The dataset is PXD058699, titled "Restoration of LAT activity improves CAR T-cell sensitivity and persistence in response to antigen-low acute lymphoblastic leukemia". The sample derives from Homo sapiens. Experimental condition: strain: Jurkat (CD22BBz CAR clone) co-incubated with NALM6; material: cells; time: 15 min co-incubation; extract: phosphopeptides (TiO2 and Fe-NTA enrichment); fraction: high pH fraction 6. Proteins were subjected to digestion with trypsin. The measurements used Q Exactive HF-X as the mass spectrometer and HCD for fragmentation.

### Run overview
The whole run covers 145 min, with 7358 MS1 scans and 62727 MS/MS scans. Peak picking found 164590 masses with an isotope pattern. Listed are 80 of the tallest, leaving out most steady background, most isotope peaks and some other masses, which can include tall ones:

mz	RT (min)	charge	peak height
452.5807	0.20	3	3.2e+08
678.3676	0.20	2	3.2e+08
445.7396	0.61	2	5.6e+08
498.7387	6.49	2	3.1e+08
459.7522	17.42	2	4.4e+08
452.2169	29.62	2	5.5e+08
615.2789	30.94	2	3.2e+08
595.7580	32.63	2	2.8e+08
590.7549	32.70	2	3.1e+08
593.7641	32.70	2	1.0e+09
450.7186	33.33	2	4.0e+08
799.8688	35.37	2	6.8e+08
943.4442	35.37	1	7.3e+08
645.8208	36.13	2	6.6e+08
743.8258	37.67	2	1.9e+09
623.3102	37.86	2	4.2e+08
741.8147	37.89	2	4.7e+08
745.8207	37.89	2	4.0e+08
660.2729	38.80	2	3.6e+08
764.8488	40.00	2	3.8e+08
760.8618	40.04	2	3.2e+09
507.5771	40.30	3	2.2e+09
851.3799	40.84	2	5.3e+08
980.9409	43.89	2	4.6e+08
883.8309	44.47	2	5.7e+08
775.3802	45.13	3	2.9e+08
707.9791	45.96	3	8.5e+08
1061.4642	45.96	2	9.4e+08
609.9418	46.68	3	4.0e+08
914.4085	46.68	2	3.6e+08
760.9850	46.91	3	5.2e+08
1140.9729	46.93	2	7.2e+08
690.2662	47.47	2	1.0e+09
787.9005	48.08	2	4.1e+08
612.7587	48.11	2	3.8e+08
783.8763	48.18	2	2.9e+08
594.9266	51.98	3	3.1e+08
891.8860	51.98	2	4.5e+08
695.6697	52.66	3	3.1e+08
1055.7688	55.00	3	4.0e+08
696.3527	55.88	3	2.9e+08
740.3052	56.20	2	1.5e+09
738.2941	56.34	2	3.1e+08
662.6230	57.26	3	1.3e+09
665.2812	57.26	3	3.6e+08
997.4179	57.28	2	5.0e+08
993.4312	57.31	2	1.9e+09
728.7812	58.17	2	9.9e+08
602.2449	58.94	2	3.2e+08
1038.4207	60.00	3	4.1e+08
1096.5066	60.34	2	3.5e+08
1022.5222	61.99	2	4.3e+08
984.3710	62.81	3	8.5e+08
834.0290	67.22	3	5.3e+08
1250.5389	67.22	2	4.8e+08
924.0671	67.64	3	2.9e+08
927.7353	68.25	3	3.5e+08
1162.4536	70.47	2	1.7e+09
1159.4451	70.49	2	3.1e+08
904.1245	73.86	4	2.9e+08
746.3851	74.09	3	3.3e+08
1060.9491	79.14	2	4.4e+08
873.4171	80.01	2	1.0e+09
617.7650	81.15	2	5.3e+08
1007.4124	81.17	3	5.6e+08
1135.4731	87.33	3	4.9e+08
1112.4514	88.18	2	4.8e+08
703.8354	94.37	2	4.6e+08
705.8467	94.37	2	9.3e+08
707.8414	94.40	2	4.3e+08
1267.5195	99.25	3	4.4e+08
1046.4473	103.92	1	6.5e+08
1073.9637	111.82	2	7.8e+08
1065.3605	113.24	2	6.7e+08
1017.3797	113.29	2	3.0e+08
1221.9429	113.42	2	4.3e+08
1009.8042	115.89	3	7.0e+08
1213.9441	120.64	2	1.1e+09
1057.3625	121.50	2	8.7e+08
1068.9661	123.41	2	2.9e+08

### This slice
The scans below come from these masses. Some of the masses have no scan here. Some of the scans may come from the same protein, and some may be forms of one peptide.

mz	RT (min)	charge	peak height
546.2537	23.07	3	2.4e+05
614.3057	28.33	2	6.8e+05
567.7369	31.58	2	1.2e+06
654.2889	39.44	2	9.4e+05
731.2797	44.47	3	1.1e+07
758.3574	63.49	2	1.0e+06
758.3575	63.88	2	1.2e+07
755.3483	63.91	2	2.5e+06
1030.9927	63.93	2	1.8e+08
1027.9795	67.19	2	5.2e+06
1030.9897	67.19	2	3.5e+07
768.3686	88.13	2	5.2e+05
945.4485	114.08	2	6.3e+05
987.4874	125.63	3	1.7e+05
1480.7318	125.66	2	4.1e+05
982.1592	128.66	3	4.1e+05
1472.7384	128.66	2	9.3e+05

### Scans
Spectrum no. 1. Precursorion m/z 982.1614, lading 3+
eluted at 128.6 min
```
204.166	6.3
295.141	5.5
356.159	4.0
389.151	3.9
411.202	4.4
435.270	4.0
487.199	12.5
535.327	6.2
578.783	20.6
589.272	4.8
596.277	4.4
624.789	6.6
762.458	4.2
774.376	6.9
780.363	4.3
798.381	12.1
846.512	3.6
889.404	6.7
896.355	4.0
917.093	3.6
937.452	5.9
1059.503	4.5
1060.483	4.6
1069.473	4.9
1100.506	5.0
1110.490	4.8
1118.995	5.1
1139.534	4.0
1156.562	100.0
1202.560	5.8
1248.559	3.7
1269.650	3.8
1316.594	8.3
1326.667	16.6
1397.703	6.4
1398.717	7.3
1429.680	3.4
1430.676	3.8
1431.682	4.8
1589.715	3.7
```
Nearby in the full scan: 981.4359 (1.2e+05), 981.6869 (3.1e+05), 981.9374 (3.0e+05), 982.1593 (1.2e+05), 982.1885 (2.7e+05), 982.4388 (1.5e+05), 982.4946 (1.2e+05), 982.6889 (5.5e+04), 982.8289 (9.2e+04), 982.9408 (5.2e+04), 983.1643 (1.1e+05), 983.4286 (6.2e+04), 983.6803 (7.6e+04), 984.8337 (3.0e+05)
Matched peaks: 774.376 y(7), 889.404 y(8) +D, 1059.503 y(10) +GL, 1156.562 y(11) +P, 578.783 y(11)^2+, 1269.650 y(12) +I, 1326.667 y(13) +G, 1397.703 y(14) +A, 896.355 b(8), 1248.559 b(12), 1139.534 y(11)-17, 356.159 b(4)-98, 487.199 b(5)-98, 798.381 b(8)-98, 1430.676 b(14)-18, 1398.717 y(14) 13C, 1431.682 b(14)-18 13C
Candidates, best first:
  ASQS(+79.97)MPTIPALALSVAGIPGLDEANTSPR: 40%
  AS(+79.97)QSMPTIPALALSVAGIPGLDEANTSPR: 35%
  ASQSMPT(+79.97)IPALALSVAGIPGLDEANTSPR: 15%

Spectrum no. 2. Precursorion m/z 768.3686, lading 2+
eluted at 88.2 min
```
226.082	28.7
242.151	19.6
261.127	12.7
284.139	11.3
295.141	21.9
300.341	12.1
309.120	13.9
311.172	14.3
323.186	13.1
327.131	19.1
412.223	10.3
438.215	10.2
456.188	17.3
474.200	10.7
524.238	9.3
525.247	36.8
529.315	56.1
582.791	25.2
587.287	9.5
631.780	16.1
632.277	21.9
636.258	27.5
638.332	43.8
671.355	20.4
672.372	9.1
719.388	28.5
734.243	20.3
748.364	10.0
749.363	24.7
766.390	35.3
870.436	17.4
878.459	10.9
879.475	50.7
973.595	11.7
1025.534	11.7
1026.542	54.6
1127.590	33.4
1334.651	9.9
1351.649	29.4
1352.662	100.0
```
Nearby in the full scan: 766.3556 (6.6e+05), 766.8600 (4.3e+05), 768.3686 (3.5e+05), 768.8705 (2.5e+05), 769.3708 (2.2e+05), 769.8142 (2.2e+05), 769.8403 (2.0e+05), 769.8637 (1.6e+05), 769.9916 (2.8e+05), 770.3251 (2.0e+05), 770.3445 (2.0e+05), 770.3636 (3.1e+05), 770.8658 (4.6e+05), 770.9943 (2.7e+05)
Matched peaks: 323.186 y(3) +GDK(+4.03), 438.215 y(4) +D, 525.247 y(5) +S, 638.332 y(6) +L, 766.390 y(7) +Q, 879.475 y(8) +L, 1026.542 y(9) +F, 1127.590 y(10) +T, 749.363 y(7)-17, 311.172 b(3)-98, 412.223 b(4)-98, 672.372 b(6)-98, 719.388 prec-98^2+
Candidates, best first:
  LS(+79.97)QTFLQLSDGDK(+4.03): 99%

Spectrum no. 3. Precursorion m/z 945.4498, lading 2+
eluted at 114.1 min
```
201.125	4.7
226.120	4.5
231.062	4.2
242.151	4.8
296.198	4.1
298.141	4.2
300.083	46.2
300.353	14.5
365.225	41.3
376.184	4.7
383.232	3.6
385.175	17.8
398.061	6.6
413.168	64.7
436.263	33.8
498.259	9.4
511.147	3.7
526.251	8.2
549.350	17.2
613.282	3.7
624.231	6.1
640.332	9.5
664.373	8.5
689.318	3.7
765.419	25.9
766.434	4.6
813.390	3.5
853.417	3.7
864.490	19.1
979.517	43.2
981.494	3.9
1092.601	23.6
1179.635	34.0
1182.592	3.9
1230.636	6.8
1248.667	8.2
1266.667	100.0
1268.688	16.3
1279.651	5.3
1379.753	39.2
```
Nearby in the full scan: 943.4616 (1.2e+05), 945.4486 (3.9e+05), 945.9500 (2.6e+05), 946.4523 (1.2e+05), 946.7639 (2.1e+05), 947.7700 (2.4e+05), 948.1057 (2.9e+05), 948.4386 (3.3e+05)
Matched peaks: 365.225 y(3) +PSR(+6.02), 436.263 y(4) +A, 549.350 y(5) +I, 664.373 y(6) +D, 765.419 y(7) +T, 864.490 y(8) +V, 979.517 y(9) +D, 1092.601 y(10) +L, 1179.635 y(11) +S, 1266.667 y(12) +S, 1379.753 y(13) +I, 231.062 b(2) +DD, 398.061 b(3) +S(+79.97), 511.147 b(4) +I, 624.231 b(5) +I, 1248.667 y(12)-18, 300.083 b(3)-98, 413.168 b(4)-98, 526.251 b(5)-98, 613.282 b(6)-98, 201.125 IS internal
Candidates, best first:
  DDS(+79.97)IISSLDVTDIAPSR(+6.02): 99%

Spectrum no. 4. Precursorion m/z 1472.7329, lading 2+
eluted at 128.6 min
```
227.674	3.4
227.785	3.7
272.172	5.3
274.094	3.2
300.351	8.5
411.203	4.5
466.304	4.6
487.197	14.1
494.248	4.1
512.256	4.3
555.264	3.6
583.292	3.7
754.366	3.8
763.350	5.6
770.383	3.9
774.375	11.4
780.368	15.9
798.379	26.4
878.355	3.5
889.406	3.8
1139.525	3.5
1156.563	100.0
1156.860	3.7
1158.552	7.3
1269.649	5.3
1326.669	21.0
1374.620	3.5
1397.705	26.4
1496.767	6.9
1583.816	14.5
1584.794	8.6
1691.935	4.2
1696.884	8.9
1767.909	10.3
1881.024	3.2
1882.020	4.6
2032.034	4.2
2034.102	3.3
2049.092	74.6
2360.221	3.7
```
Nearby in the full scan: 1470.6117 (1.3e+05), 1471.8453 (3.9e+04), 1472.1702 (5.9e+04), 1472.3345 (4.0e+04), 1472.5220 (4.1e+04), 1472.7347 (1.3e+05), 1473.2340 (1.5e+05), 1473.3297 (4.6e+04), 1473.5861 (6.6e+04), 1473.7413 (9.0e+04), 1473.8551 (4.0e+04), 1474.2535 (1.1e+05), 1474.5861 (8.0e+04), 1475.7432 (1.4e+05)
Matched peaks: 272.172 y(2) +PR, 774.375 y(7), 889.406 y(8) +D, 1156.563 y(11) +PGL, 1269.649 y(12) +I, 1326.669 y(13) +G, 1397.705 y(14) +A, 1496.767 y(15) +V, 1583.816 y(16) +S, 1696.884 y(17) +L, 1767.909 y(18) +A, 1881.024 y(19) +L, 2049.092 y(21) +PA, 1139.525 y(11)-17, 487.197 b(5)-98, 798.379 b(8)-98, 878.355 b(8)-18, 466.304 PALAL internal, 1882.020 y(19) 13C
Candidates, best first:
  ASQS(+79.97)MPTIPALALSVAGIPGLDEANTSPR: 70%
  AS(+79.97)QSMPTIPALALSVAGIPGLDEANTSPR: 20%
  ASQSMPT(+79.97)IPALALSVAGIPGLDEANTSPR: 5%

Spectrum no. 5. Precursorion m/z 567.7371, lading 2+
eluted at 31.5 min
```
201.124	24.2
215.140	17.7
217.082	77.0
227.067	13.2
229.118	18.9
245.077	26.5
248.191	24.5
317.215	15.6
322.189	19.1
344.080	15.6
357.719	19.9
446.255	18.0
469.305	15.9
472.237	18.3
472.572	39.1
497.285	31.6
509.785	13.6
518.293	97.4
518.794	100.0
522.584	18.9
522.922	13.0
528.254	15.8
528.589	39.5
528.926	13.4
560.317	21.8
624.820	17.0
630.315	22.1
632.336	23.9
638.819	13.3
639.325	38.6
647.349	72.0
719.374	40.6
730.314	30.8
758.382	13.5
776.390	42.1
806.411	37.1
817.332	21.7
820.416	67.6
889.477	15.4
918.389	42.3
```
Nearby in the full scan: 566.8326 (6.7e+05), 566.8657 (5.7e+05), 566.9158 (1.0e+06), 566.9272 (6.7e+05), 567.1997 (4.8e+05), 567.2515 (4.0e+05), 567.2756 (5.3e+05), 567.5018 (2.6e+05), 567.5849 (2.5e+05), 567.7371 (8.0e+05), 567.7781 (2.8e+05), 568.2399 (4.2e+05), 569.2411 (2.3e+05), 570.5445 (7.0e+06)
Matched peaks: 248.191 y(2) +PK(+4.03), 730.314 y(5) +WES(+79.97), 817.332 y(6) +S, 918.389 y(7) +T, 217.082 b(2) +SE, 317.215 y(3)-98, 446.255 y(4)-98, 632.336 y(5)-98, 719.374 y(6)-98, 820.416 y(7)-98
Candidates, best first:
  SETSWES(+79.97)PK(+4.03): 99%

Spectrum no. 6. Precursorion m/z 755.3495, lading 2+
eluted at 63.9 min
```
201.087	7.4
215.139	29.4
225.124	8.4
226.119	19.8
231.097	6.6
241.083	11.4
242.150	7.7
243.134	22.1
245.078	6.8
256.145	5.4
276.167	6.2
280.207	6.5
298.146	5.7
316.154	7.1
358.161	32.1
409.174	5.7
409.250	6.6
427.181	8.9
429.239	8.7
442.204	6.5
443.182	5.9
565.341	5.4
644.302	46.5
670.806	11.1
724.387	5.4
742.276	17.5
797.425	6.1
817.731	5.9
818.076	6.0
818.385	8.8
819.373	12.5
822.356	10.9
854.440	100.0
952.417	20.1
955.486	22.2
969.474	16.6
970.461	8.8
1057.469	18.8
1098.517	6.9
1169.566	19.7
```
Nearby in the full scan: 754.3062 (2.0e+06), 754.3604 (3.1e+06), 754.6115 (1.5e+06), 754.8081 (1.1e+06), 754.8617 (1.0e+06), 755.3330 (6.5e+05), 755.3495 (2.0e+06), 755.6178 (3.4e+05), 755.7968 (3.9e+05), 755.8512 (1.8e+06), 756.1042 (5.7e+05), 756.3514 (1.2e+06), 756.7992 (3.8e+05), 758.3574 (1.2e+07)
Matched peaks: 276.167 y(2) +TR, 742.276 y(6), 952.417 y(8) +PI, 243.134 b(2) +IE, 358.161 b(3) +D, 644.302 y(6)-98, 854.440 y(8)-98, 955.486 y(9)-98, 225.124 b(2)-18, 215.139 a(2), 245.078 ED internal
Candidates, best first:
  IEDVTPIPSDS(+79.97)TR: 60%
  IEDVTPIPS(+79.97)DSTR: 30%

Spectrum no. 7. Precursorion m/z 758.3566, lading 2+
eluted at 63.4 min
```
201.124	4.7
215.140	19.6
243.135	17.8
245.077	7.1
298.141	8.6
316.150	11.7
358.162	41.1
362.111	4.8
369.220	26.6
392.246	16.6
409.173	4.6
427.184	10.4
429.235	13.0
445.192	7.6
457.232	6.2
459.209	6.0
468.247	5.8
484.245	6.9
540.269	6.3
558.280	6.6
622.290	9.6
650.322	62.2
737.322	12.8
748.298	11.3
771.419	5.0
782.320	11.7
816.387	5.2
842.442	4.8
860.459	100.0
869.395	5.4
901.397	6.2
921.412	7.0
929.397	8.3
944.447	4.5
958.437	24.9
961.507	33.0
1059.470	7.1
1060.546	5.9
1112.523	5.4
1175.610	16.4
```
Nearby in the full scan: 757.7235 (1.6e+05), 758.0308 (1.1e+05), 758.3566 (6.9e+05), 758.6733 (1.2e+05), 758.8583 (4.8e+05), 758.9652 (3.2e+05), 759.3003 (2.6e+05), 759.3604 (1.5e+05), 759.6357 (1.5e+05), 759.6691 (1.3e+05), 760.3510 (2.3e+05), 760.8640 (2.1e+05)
Matched peaks: 369.220 y(3) +STR(+6.02), 484.245 y(4) +D, 748.298 y(6) +PS(+79.97), 958.437 y(8) +PI, 243.135 b(2) +IE, 358.162 b(3) +D, 457.232 b(4) +V, 558.280 b(5) +T, 650.322 y(6)-98, 860.459 y(8)-98, 961.507 y(9)-98, 1175.610 y(11)-98, 540.269 b(5)-18, 215.140 a(2), 429.235 a(4), 201.124 VT internal, 245.077 ED internal, 298.141 DVT-18 internal, 316.150 DVT internal, 445.192 EDVT internal
Candidates, best first:
  IEDVTPIPS(+79.97)DSTR(+6.02): 99%

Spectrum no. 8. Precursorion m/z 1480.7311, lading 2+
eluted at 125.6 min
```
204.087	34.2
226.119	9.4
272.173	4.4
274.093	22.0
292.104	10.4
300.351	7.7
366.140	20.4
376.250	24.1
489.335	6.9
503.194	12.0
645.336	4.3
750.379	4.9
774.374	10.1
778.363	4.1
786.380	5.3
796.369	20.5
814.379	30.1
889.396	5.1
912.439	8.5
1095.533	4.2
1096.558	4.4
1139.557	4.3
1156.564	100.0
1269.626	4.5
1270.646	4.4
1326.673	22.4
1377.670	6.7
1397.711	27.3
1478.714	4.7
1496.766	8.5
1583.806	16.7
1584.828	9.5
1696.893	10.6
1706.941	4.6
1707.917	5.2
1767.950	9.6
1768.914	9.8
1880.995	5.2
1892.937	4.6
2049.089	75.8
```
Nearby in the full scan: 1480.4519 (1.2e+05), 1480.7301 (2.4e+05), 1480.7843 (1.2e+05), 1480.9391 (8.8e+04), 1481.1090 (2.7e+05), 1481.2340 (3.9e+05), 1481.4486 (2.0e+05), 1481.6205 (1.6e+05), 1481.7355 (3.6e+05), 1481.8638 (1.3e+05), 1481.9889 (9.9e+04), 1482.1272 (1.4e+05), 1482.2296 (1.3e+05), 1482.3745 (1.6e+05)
Matched peaks: 272.173 y(2) +PR, 645.336 y(6), 774.374 y(7) +E, 889.396 y(8) +D, 1156.564 y(11) +PGL, 1269.626 y(12) +I, 1326.673 y(13) +G, 1397.711 y(14) +A, 1496.766 y(15) +V, 1583.806 y(16) +S, 1696.893 y(17) +L, 1767.950 y(18) +A, 1880.995 y(19) +L, 2049.089 y(21) +PA, 1377.670 b(13), 503.194 b(5)-98, 814.379 b(8)-98, 1095.533 b(11)-98, 1706.941 b(18)-98
Candidates, best first:
  ASQS(+79.97)M(+15.99)PTIPALALSVAGIPGLDEANTSPR: 50%
  AS(+79.97)QSM(+15.99)PTIPALALSVAGIPGLDEANTSPR: 30%
  ASQSM(+15.99)PT(+79.97)IPALALSVAGIPGLDEANTSPR: 15%

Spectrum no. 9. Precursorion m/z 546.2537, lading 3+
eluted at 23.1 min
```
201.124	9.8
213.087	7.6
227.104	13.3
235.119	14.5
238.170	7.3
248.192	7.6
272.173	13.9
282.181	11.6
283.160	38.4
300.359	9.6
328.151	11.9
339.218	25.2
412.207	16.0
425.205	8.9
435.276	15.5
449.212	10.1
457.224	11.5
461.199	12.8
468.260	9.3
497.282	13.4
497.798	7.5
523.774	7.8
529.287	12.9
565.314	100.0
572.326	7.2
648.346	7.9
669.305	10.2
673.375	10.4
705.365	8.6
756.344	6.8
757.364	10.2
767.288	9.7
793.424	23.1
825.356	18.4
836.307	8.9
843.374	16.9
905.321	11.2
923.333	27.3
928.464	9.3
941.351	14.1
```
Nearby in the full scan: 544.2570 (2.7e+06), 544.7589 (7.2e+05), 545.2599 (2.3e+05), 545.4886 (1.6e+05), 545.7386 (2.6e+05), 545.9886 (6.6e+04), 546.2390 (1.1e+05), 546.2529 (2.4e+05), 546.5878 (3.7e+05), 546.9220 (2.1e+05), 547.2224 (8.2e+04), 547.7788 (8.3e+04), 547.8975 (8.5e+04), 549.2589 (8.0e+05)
Matched peaks: 238.170 y(2) +SK(+4.03), 339.218 y(3) +T, 468.260 y(4) +E, 565.314 y(5) +P, 283.160 y(5)^2+, 523.774 y(10)-18^2+, 648.346 y(12)-98^2+, 705.365 y(13)-98^2+, 767.288 b(6)-18, 941.351 b(8)-18, 328.151 PET internal
Candidates, best first:
  ENS(+79.97)R(+6.02)PDSSLPETSK(+4.03): 45%
  ENSR(+6.02)PDS(+79.97)SLPETSK(+4.03): 30%
  ENSR(+6.02)PDSS(+79.97)LPETSK(+4.03): 10%

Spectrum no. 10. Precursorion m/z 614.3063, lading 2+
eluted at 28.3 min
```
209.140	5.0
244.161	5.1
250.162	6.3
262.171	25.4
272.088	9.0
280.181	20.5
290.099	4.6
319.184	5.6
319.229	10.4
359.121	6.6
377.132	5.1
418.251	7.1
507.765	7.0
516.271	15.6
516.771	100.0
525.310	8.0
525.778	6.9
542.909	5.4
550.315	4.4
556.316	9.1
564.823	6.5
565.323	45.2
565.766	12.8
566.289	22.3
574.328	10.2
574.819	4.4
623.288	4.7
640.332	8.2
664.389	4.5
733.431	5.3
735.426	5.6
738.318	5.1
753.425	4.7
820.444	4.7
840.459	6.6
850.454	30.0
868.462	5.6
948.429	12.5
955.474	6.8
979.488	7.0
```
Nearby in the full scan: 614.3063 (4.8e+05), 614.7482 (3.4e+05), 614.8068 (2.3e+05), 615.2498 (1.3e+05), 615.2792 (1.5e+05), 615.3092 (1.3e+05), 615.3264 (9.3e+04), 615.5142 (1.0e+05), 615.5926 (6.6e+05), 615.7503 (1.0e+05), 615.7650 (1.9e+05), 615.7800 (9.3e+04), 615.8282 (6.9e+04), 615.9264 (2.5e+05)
Matched peaks: 280.181 y(2) +EK(+4.03), 250.162 b(2) +R(+6.02)S, 948.429 b(8), 262.171 y(2)-18, 319.184 b(3)-98, 418.251 b(4)-98, 664.389 b(6)-98, 735.426 b(7)-98, 850.454 b(8)-98, 979.488 b(9)-98, 565.323 prec-98^2+
Candidates, best first:
  R(+6.02)SS(+79.97)VVFADEK(+4.03): 85%
  R(+6.02)S(+79.97)SVVFADEK(+4.03): 15%

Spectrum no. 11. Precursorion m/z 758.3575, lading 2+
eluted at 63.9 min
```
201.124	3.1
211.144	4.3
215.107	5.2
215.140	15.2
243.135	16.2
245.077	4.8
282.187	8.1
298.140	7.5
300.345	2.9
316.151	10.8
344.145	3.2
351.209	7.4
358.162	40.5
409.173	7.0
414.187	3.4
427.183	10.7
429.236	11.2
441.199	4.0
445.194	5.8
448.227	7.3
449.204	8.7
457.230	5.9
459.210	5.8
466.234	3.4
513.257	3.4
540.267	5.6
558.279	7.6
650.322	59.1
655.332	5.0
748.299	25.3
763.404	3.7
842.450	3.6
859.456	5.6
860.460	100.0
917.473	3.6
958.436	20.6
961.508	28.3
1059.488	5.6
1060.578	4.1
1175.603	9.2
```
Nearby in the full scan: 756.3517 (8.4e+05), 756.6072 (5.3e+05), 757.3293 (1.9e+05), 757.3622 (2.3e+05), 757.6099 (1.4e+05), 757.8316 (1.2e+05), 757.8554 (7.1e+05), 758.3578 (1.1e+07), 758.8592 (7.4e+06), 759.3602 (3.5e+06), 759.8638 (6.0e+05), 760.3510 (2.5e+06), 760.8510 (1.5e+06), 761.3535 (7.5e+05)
The same precursor as scan 7 and at about the same time. A modification may sit on another residue here, which would move the fragments between the two sites. The peaks in common include scan 7's b(2), b(3), b(4), b(5), y(6) and y(8).
Matched peaks: 282.187 y(2) +TR(+6.02), 748.299 y(6), 958.436 y(8) +PI, 1059.488 y(9) +T, 243.135 b(2) +IE, 358.162 b(3) +D, 457.230 b(4) +V, 558.279 b(5) +T, 655.332 b(6) +P, 351.209 y(3)-98, 466.234 y(4)-98, 650.322 y(6)-98, 763.404 y(7)-98, 860.460 y(8)-98, 961.508 y(9)-98, 1060.578 y(10)-98, 1175.603 y(11)-98, 540.267 b(5)-18, 215.140 a(2), 429.236 a(4), 201.124 VT internal, 211.144 PI internal, 245.077 ED internal, 298.140 DVT-18 internal, 316.151 DVT internal, 344.145 EDV internal, 445.194 EDVT internal
Candidates, best first:
  IEDVTPIPSDS(+79.97)TR(+6.02): 90%

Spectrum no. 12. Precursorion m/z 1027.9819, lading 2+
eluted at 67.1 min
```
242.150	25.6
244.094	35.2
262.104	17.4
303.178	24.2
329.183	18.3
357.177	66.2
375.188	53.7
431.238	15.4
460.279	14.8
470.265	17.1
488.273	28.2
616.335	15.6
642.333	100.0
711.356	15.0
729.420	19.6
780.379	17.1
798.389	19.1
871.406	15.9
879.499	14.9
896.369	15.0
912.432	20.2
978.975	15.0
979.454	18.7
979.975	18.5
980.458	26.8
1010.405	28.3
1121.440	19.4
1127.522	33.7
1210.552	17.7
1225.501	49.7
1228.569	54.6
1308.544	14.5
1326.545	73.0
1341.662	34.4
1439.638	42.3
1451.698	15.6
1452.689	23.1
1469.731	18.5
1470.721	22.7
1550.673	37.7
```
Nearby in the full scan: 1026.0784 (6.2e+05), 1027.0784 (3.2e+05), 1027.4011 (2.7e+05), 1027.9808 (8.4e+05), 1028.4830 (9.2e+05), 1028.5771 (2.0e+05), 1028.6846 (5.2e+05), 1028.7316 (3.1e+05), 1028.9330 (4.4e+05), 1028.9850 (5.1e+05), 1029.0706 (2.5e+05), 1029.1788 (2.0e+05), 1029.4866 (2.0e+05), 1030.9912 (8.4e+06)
Matched peaks: 303.178 y(2) +QR, 431.238 y(3) +Q, 642.333 y(5) +PN, 896.369 y(7) +SS(+79.97), 1010.405 y(8) +N, 1225.501 y(10) +SQ, 1326.545 y(11) +T, 1439.638 y(12) +L, 262.104 b(3) +SSS, 375.188 b(4) +L, 488.273 b(5) +I, 616.335 b(6) +Q, 729.420 b(7) +L, 711.356 y(6)-98, 798.389 y(7)-98, 912.432 y(8)-98, 1121.440 y(9)-17, 1127.522 y(10)-98, 1228.569 y(11)-98, 1308.544 y(11)-18, 1341.662 y(12)-98, 1469.731 y(13)-98, 1550.673 y(13)-17, 244.094 b(3)-18, 357.177 b(4)-18, 470.265 b(5)-18, 460.279 a(5), 242.150 IQ internal
Candidates, best first:
  SSSLIQLTSQNSS(+79.97)PNQQR: 98%

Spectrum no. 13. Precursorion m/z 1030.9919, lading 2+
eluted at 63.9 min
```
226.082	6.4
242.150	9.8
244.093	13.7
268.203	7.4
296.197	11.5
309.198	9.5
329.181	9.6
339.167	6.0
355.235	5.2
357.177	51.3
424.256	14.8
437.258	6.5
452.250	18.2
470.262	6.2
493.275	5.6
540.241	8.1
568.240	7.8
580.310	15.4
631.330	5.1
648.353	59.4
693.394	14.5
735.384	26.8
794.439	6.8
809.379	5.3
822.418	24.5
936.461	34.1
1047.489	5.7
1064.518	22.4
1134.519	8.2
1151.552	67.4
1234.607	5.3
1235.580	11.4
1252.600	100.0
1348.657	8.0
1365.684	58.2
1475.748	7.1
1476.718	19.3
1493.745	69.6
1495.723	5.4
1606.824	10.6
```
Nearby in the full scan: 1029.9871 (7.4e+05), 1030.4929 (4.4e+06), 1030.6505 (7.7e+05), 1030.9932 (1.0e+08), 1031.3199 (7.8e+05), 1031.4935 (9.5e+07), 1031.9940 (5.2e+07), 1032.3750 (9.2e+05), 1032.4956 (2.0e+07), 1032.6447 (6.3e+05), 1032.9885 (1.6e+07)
Relative to scan 12, the neutral mass is about 6.02 Da heavier. Moved by the same mass: scan 12's y(2) to 309.198, y(3) to 437.258, y(5) to 648.353.
Matched peaks: 309.198 y(2) +QR(+6.02), 437.258 y(3) +Q, 648.353 y(5) +PN, 735.384 y(6) +S, 822.418 y(7) +S, 936.461 y(8) +N, 1064.518 y(9) +Q, 1151.552 y(10) +S, 1252.600 y(11) +T, 1365.684 y(12) +L, 1493.745 y(13) +Q, 1606.824 y(14) +I, 568.240 b(5), 809.379 b(7) +QL, 631.330 y(5)-17, 1047.489 y(9)-17, 1134.519 y(10)-17, 1235.580 y(11)-17, 1348.657 y(12)-17, 1476.718 y(13)-17, 244.093 b(3)-98, 357.177 b(4)-98, 470.262 b(5)-98, 540.241 a(5), 242.150 IQ internal, 355.235 LIQ internal
Candidates, best first:
  SSS(+79.97)LIQLTSQNSSPNQQR(+6.02): 70%
  SS(+79.97)SLIQLTSQNSSPNQQR(+6.02): 15%
  S(+79.97)SSLIQLTSQNSSPNQQR(+6.02): 10%

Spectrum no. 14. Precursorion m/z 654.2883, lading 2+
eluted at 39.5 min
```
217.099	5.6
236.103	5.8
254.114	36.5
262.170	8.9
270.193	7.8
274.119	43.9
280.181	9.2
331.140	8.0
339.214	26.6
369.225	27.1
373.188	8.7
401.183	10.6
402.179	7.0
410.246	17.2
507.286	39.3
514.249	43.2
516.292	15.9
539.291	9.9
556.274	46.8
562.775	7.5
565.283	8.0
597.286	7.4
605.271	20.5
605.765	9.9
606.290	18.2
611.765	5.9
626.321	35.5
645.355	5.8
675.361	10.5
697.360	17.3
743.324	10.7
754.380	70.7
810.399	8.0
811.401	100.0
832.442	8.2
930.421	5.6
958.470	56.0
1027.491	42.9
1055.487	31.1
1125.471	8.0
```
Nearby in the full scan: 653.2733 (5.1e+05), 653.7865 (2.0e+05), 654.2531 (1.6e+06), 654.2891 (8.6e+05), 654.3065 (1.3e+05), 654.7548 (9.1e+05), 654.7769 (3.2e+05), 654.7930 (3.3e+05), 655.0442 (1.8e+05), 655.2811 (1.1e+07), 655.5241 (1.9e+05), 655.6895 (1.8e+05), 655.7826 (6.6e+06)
Matched peaks: 280.181 y(2) +EK(+4.03), 262.170 y(2)-18, 597.286 b(5)-98, 930.421 b(8)-98
Candidates, best first:
  R(+6.02)S(+79.97)S(+79.97)VVFADEK(+4.03): 60%
  another sequence or form: 40%

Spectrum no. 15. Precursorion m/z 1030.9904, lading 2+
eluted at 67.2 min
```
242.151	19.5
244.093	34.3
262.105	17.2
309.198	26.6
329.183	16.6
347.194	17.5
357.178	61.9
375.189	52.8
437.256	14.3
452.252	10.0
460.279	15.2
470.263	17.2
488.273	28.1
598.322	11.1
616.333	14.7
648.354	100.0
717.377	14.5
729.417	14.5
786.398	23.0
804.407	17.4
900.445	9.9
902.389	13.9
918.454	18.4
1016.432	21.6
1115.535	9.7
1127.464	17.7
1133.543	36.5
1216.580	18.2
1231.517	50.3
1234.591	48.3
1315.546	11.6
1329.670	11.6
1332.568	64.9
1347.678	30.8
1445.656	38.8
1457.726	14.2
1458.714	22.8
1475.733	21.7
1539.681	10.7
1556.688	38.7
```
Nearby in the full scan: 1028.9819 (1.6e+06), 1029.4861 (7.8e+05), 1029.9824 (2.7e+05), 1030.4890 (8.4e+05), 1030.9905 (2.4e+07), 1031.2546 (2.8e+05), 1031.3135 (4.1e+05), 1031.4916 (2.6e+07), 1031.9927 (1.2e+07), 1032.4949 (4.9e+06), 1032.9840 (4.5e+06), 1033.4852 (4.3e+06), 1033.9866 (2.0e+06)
Compared with scan 12, this peptide measures about 6.02 Da heavier. Shared peaks include that scan's b(3), b(4), b(5), b(6) and b(7). Shifted by that mass: scan 12's y(2) to 309.198, y(3) to 437.256, y(5) to 648.354, y(7) to 902.389, y(8) to 1016.432.
Matched peaks: 309.198 y(2) +QR(+6.02), 437.256 y(3) +Q, 648.354 y(5) +PN, 902.389 y(7) +SS(+79.97), 1016.432 y(8) +N, 1231.517 y(10) +SQ, 1332.568 y(11) +T, 1445.656 y(12) +L, 900.445 y(15)^2+ +LIQ, 262.105 b(3) +SSS, 375.189 b(4) +L, 488.273 b(5) +I, 616.333 b(6) +Q, 729.417 b(7) +L, 717.377 y(6)-98, 804.407 y(7)-98, 918.454 y(8)-98, 1127.464 y(9)-17, 1133.543 y(10)-98, 1234.591 y(11)-98, 1315.546 y(11)-17, 1347.678 y(12)-98, 1475.733 y(13)-98, 1556.688 y(13)-17, 244.093 b(3)-18, 357.178 b(4)-18, 470.263 b(5)-18, 598.322 b(6)-18, 347.194 a(4), 460.279 a(5), 242.151 IQ internal
Candidates, best first:
  SSSLIQLTSQNSS(+79.97)PNQQR(+6.02): 98%

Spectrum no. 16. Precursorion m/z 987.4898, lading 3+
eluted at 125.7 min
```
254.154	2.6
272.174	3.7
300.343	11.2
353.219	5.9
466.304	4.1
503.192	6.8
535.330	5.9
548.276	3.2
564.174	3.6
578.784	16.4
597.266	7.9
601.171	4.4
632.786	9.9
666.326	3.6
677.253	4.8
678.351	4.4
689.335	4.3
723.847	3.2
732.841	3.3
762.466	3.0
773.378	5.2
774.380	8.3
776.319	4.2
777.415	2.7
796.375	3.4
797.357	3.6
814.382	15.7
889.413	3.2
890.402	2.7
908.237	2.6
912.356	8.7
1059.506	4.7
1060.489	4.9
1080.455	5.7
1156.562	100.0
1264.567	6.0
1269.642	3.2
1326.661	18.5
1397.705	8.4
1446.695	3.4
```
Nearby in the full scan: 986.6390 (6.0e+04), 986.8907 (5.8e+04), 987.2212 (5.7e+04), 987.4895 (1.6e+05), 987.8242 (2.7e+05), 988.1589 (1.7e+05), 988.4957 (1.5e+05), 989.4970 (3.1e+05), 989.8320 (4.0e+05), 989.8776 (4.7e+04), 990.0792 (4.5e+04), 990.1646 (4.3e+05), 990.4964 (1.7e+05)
Matched peaks: 272.174 y(2) +PR, 774.380 y(7), 889.413 y(8) +D, 1059.506 y(10) +GL, 1156.562 y(11) +P, 578.784 y(11)^2+, 1269.642 y(12) +I, 1326.661 y(13) +G, 1397.705 y(14) +A, 601.171 b(5), 912.356 b(8) +PTI, 1080.455 b(10) +PA, 1264.567 b(12) +LA, 503.192 b(5)-98, 814.382 b(8)-98, 1446.695 b(14)-18, 353.219 PALA internal, 466.304 PALAL internal
Candidates, best first:
  AS(+79.97)QSM(+15.99)PTIPALALSVAGIPGLDEANTSPR: 50%
  ASQS(+79.97)M(+15.99)PTIPALALSVAGIPGLDEANTSPR: 35%

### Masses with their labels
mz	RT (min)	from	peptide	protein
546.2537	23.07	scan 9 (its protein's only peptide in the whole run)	ENS(+79.97)R(+6.02)PDSSLPETSK(+4.03) (site uncertain)	XRCC4 (rests on one peptide)
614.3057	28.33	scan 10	R(+6.02)SS(+79.97)VVFADEK(+4.03) (site uncertain)	DOCK2
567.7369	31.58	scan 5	SETSWES(+79.97)PK(+4.03)	MTDH
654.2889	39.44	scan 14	R(+6.02)S(+79.97)S(+79.97)VVFADEK(+4.03) (uncertain)	DOCK2, if the peptide is right
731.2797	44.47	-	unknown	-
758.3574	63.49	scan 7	IEDVTPIPS(+79.97)DSTR(+6.02)	RPS14
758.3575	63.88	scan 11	IEDVTPIPSDS(+79.97)TR(+6.02)	RPS14
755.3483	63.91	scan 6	IEDVTPIPSDS(+79.97)TR (site uncertain)	RPS14
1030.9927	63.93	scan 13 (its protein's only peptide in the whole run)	SSS(+79.97)LIQLTSQNSSPNQQR(+6.02) (site uncertain)	CPSF4 (rests on one peptide)
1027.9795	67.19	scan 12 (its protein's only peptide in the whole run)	SSSLIQLTSQNSS(+79.97)PNQQR	CPSF4 (rests on one peptide)
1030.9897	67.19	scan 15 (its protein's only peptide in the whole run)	SSSLIQLTSQNSS(+79.97)PNQQR(+6.02)	CPSF4 (rests on one peptide)
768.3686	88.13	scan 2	LS(+79.97)QTFLQLSDGDK(+4.03)	DOCK2
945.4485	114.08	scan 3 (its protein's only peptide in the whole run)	DDS(+79.97)IISSLDVTDIAPSR(+6.02)	XRCC4 (rests on one peptide)
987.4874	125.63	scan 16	AS(+79.97)QSM(+15.99)PTIPALALSVAGIPGLDEANTSPR (site uncertain)	DOCK2
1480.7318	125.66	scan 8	ASQS(+79.97)M(+15.99)PTIPALALSVAGIPGLDEANTSPR (site uncertain)	DOCK2
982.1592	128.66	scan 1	ASQS(+79.97)MPTIPALALSVAGIPGLDEANTSPR (site uncertain)	DOCK2
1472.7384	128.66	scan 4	ASQS(+79.97)MPTIPALALSVAGIPGLDEANTSPR (site uncertain)	DOCK2

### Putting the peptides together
- Scans 1, 2, 4, 8, 10 and 16: 3 peptides of Dedicator of cytokinesis protein 2 (DOCK2, Q92608). These scans cover residues 1704-1713 and 1754-1795 of its 1830 residues. Scan 14 may belong here too.
- Scans 3 and 9: 2 peptides of DNA repair protein XRCC4 (XRCC4, Q13426). These scans cover residues 254-270 and 297-310 of its 336 residues.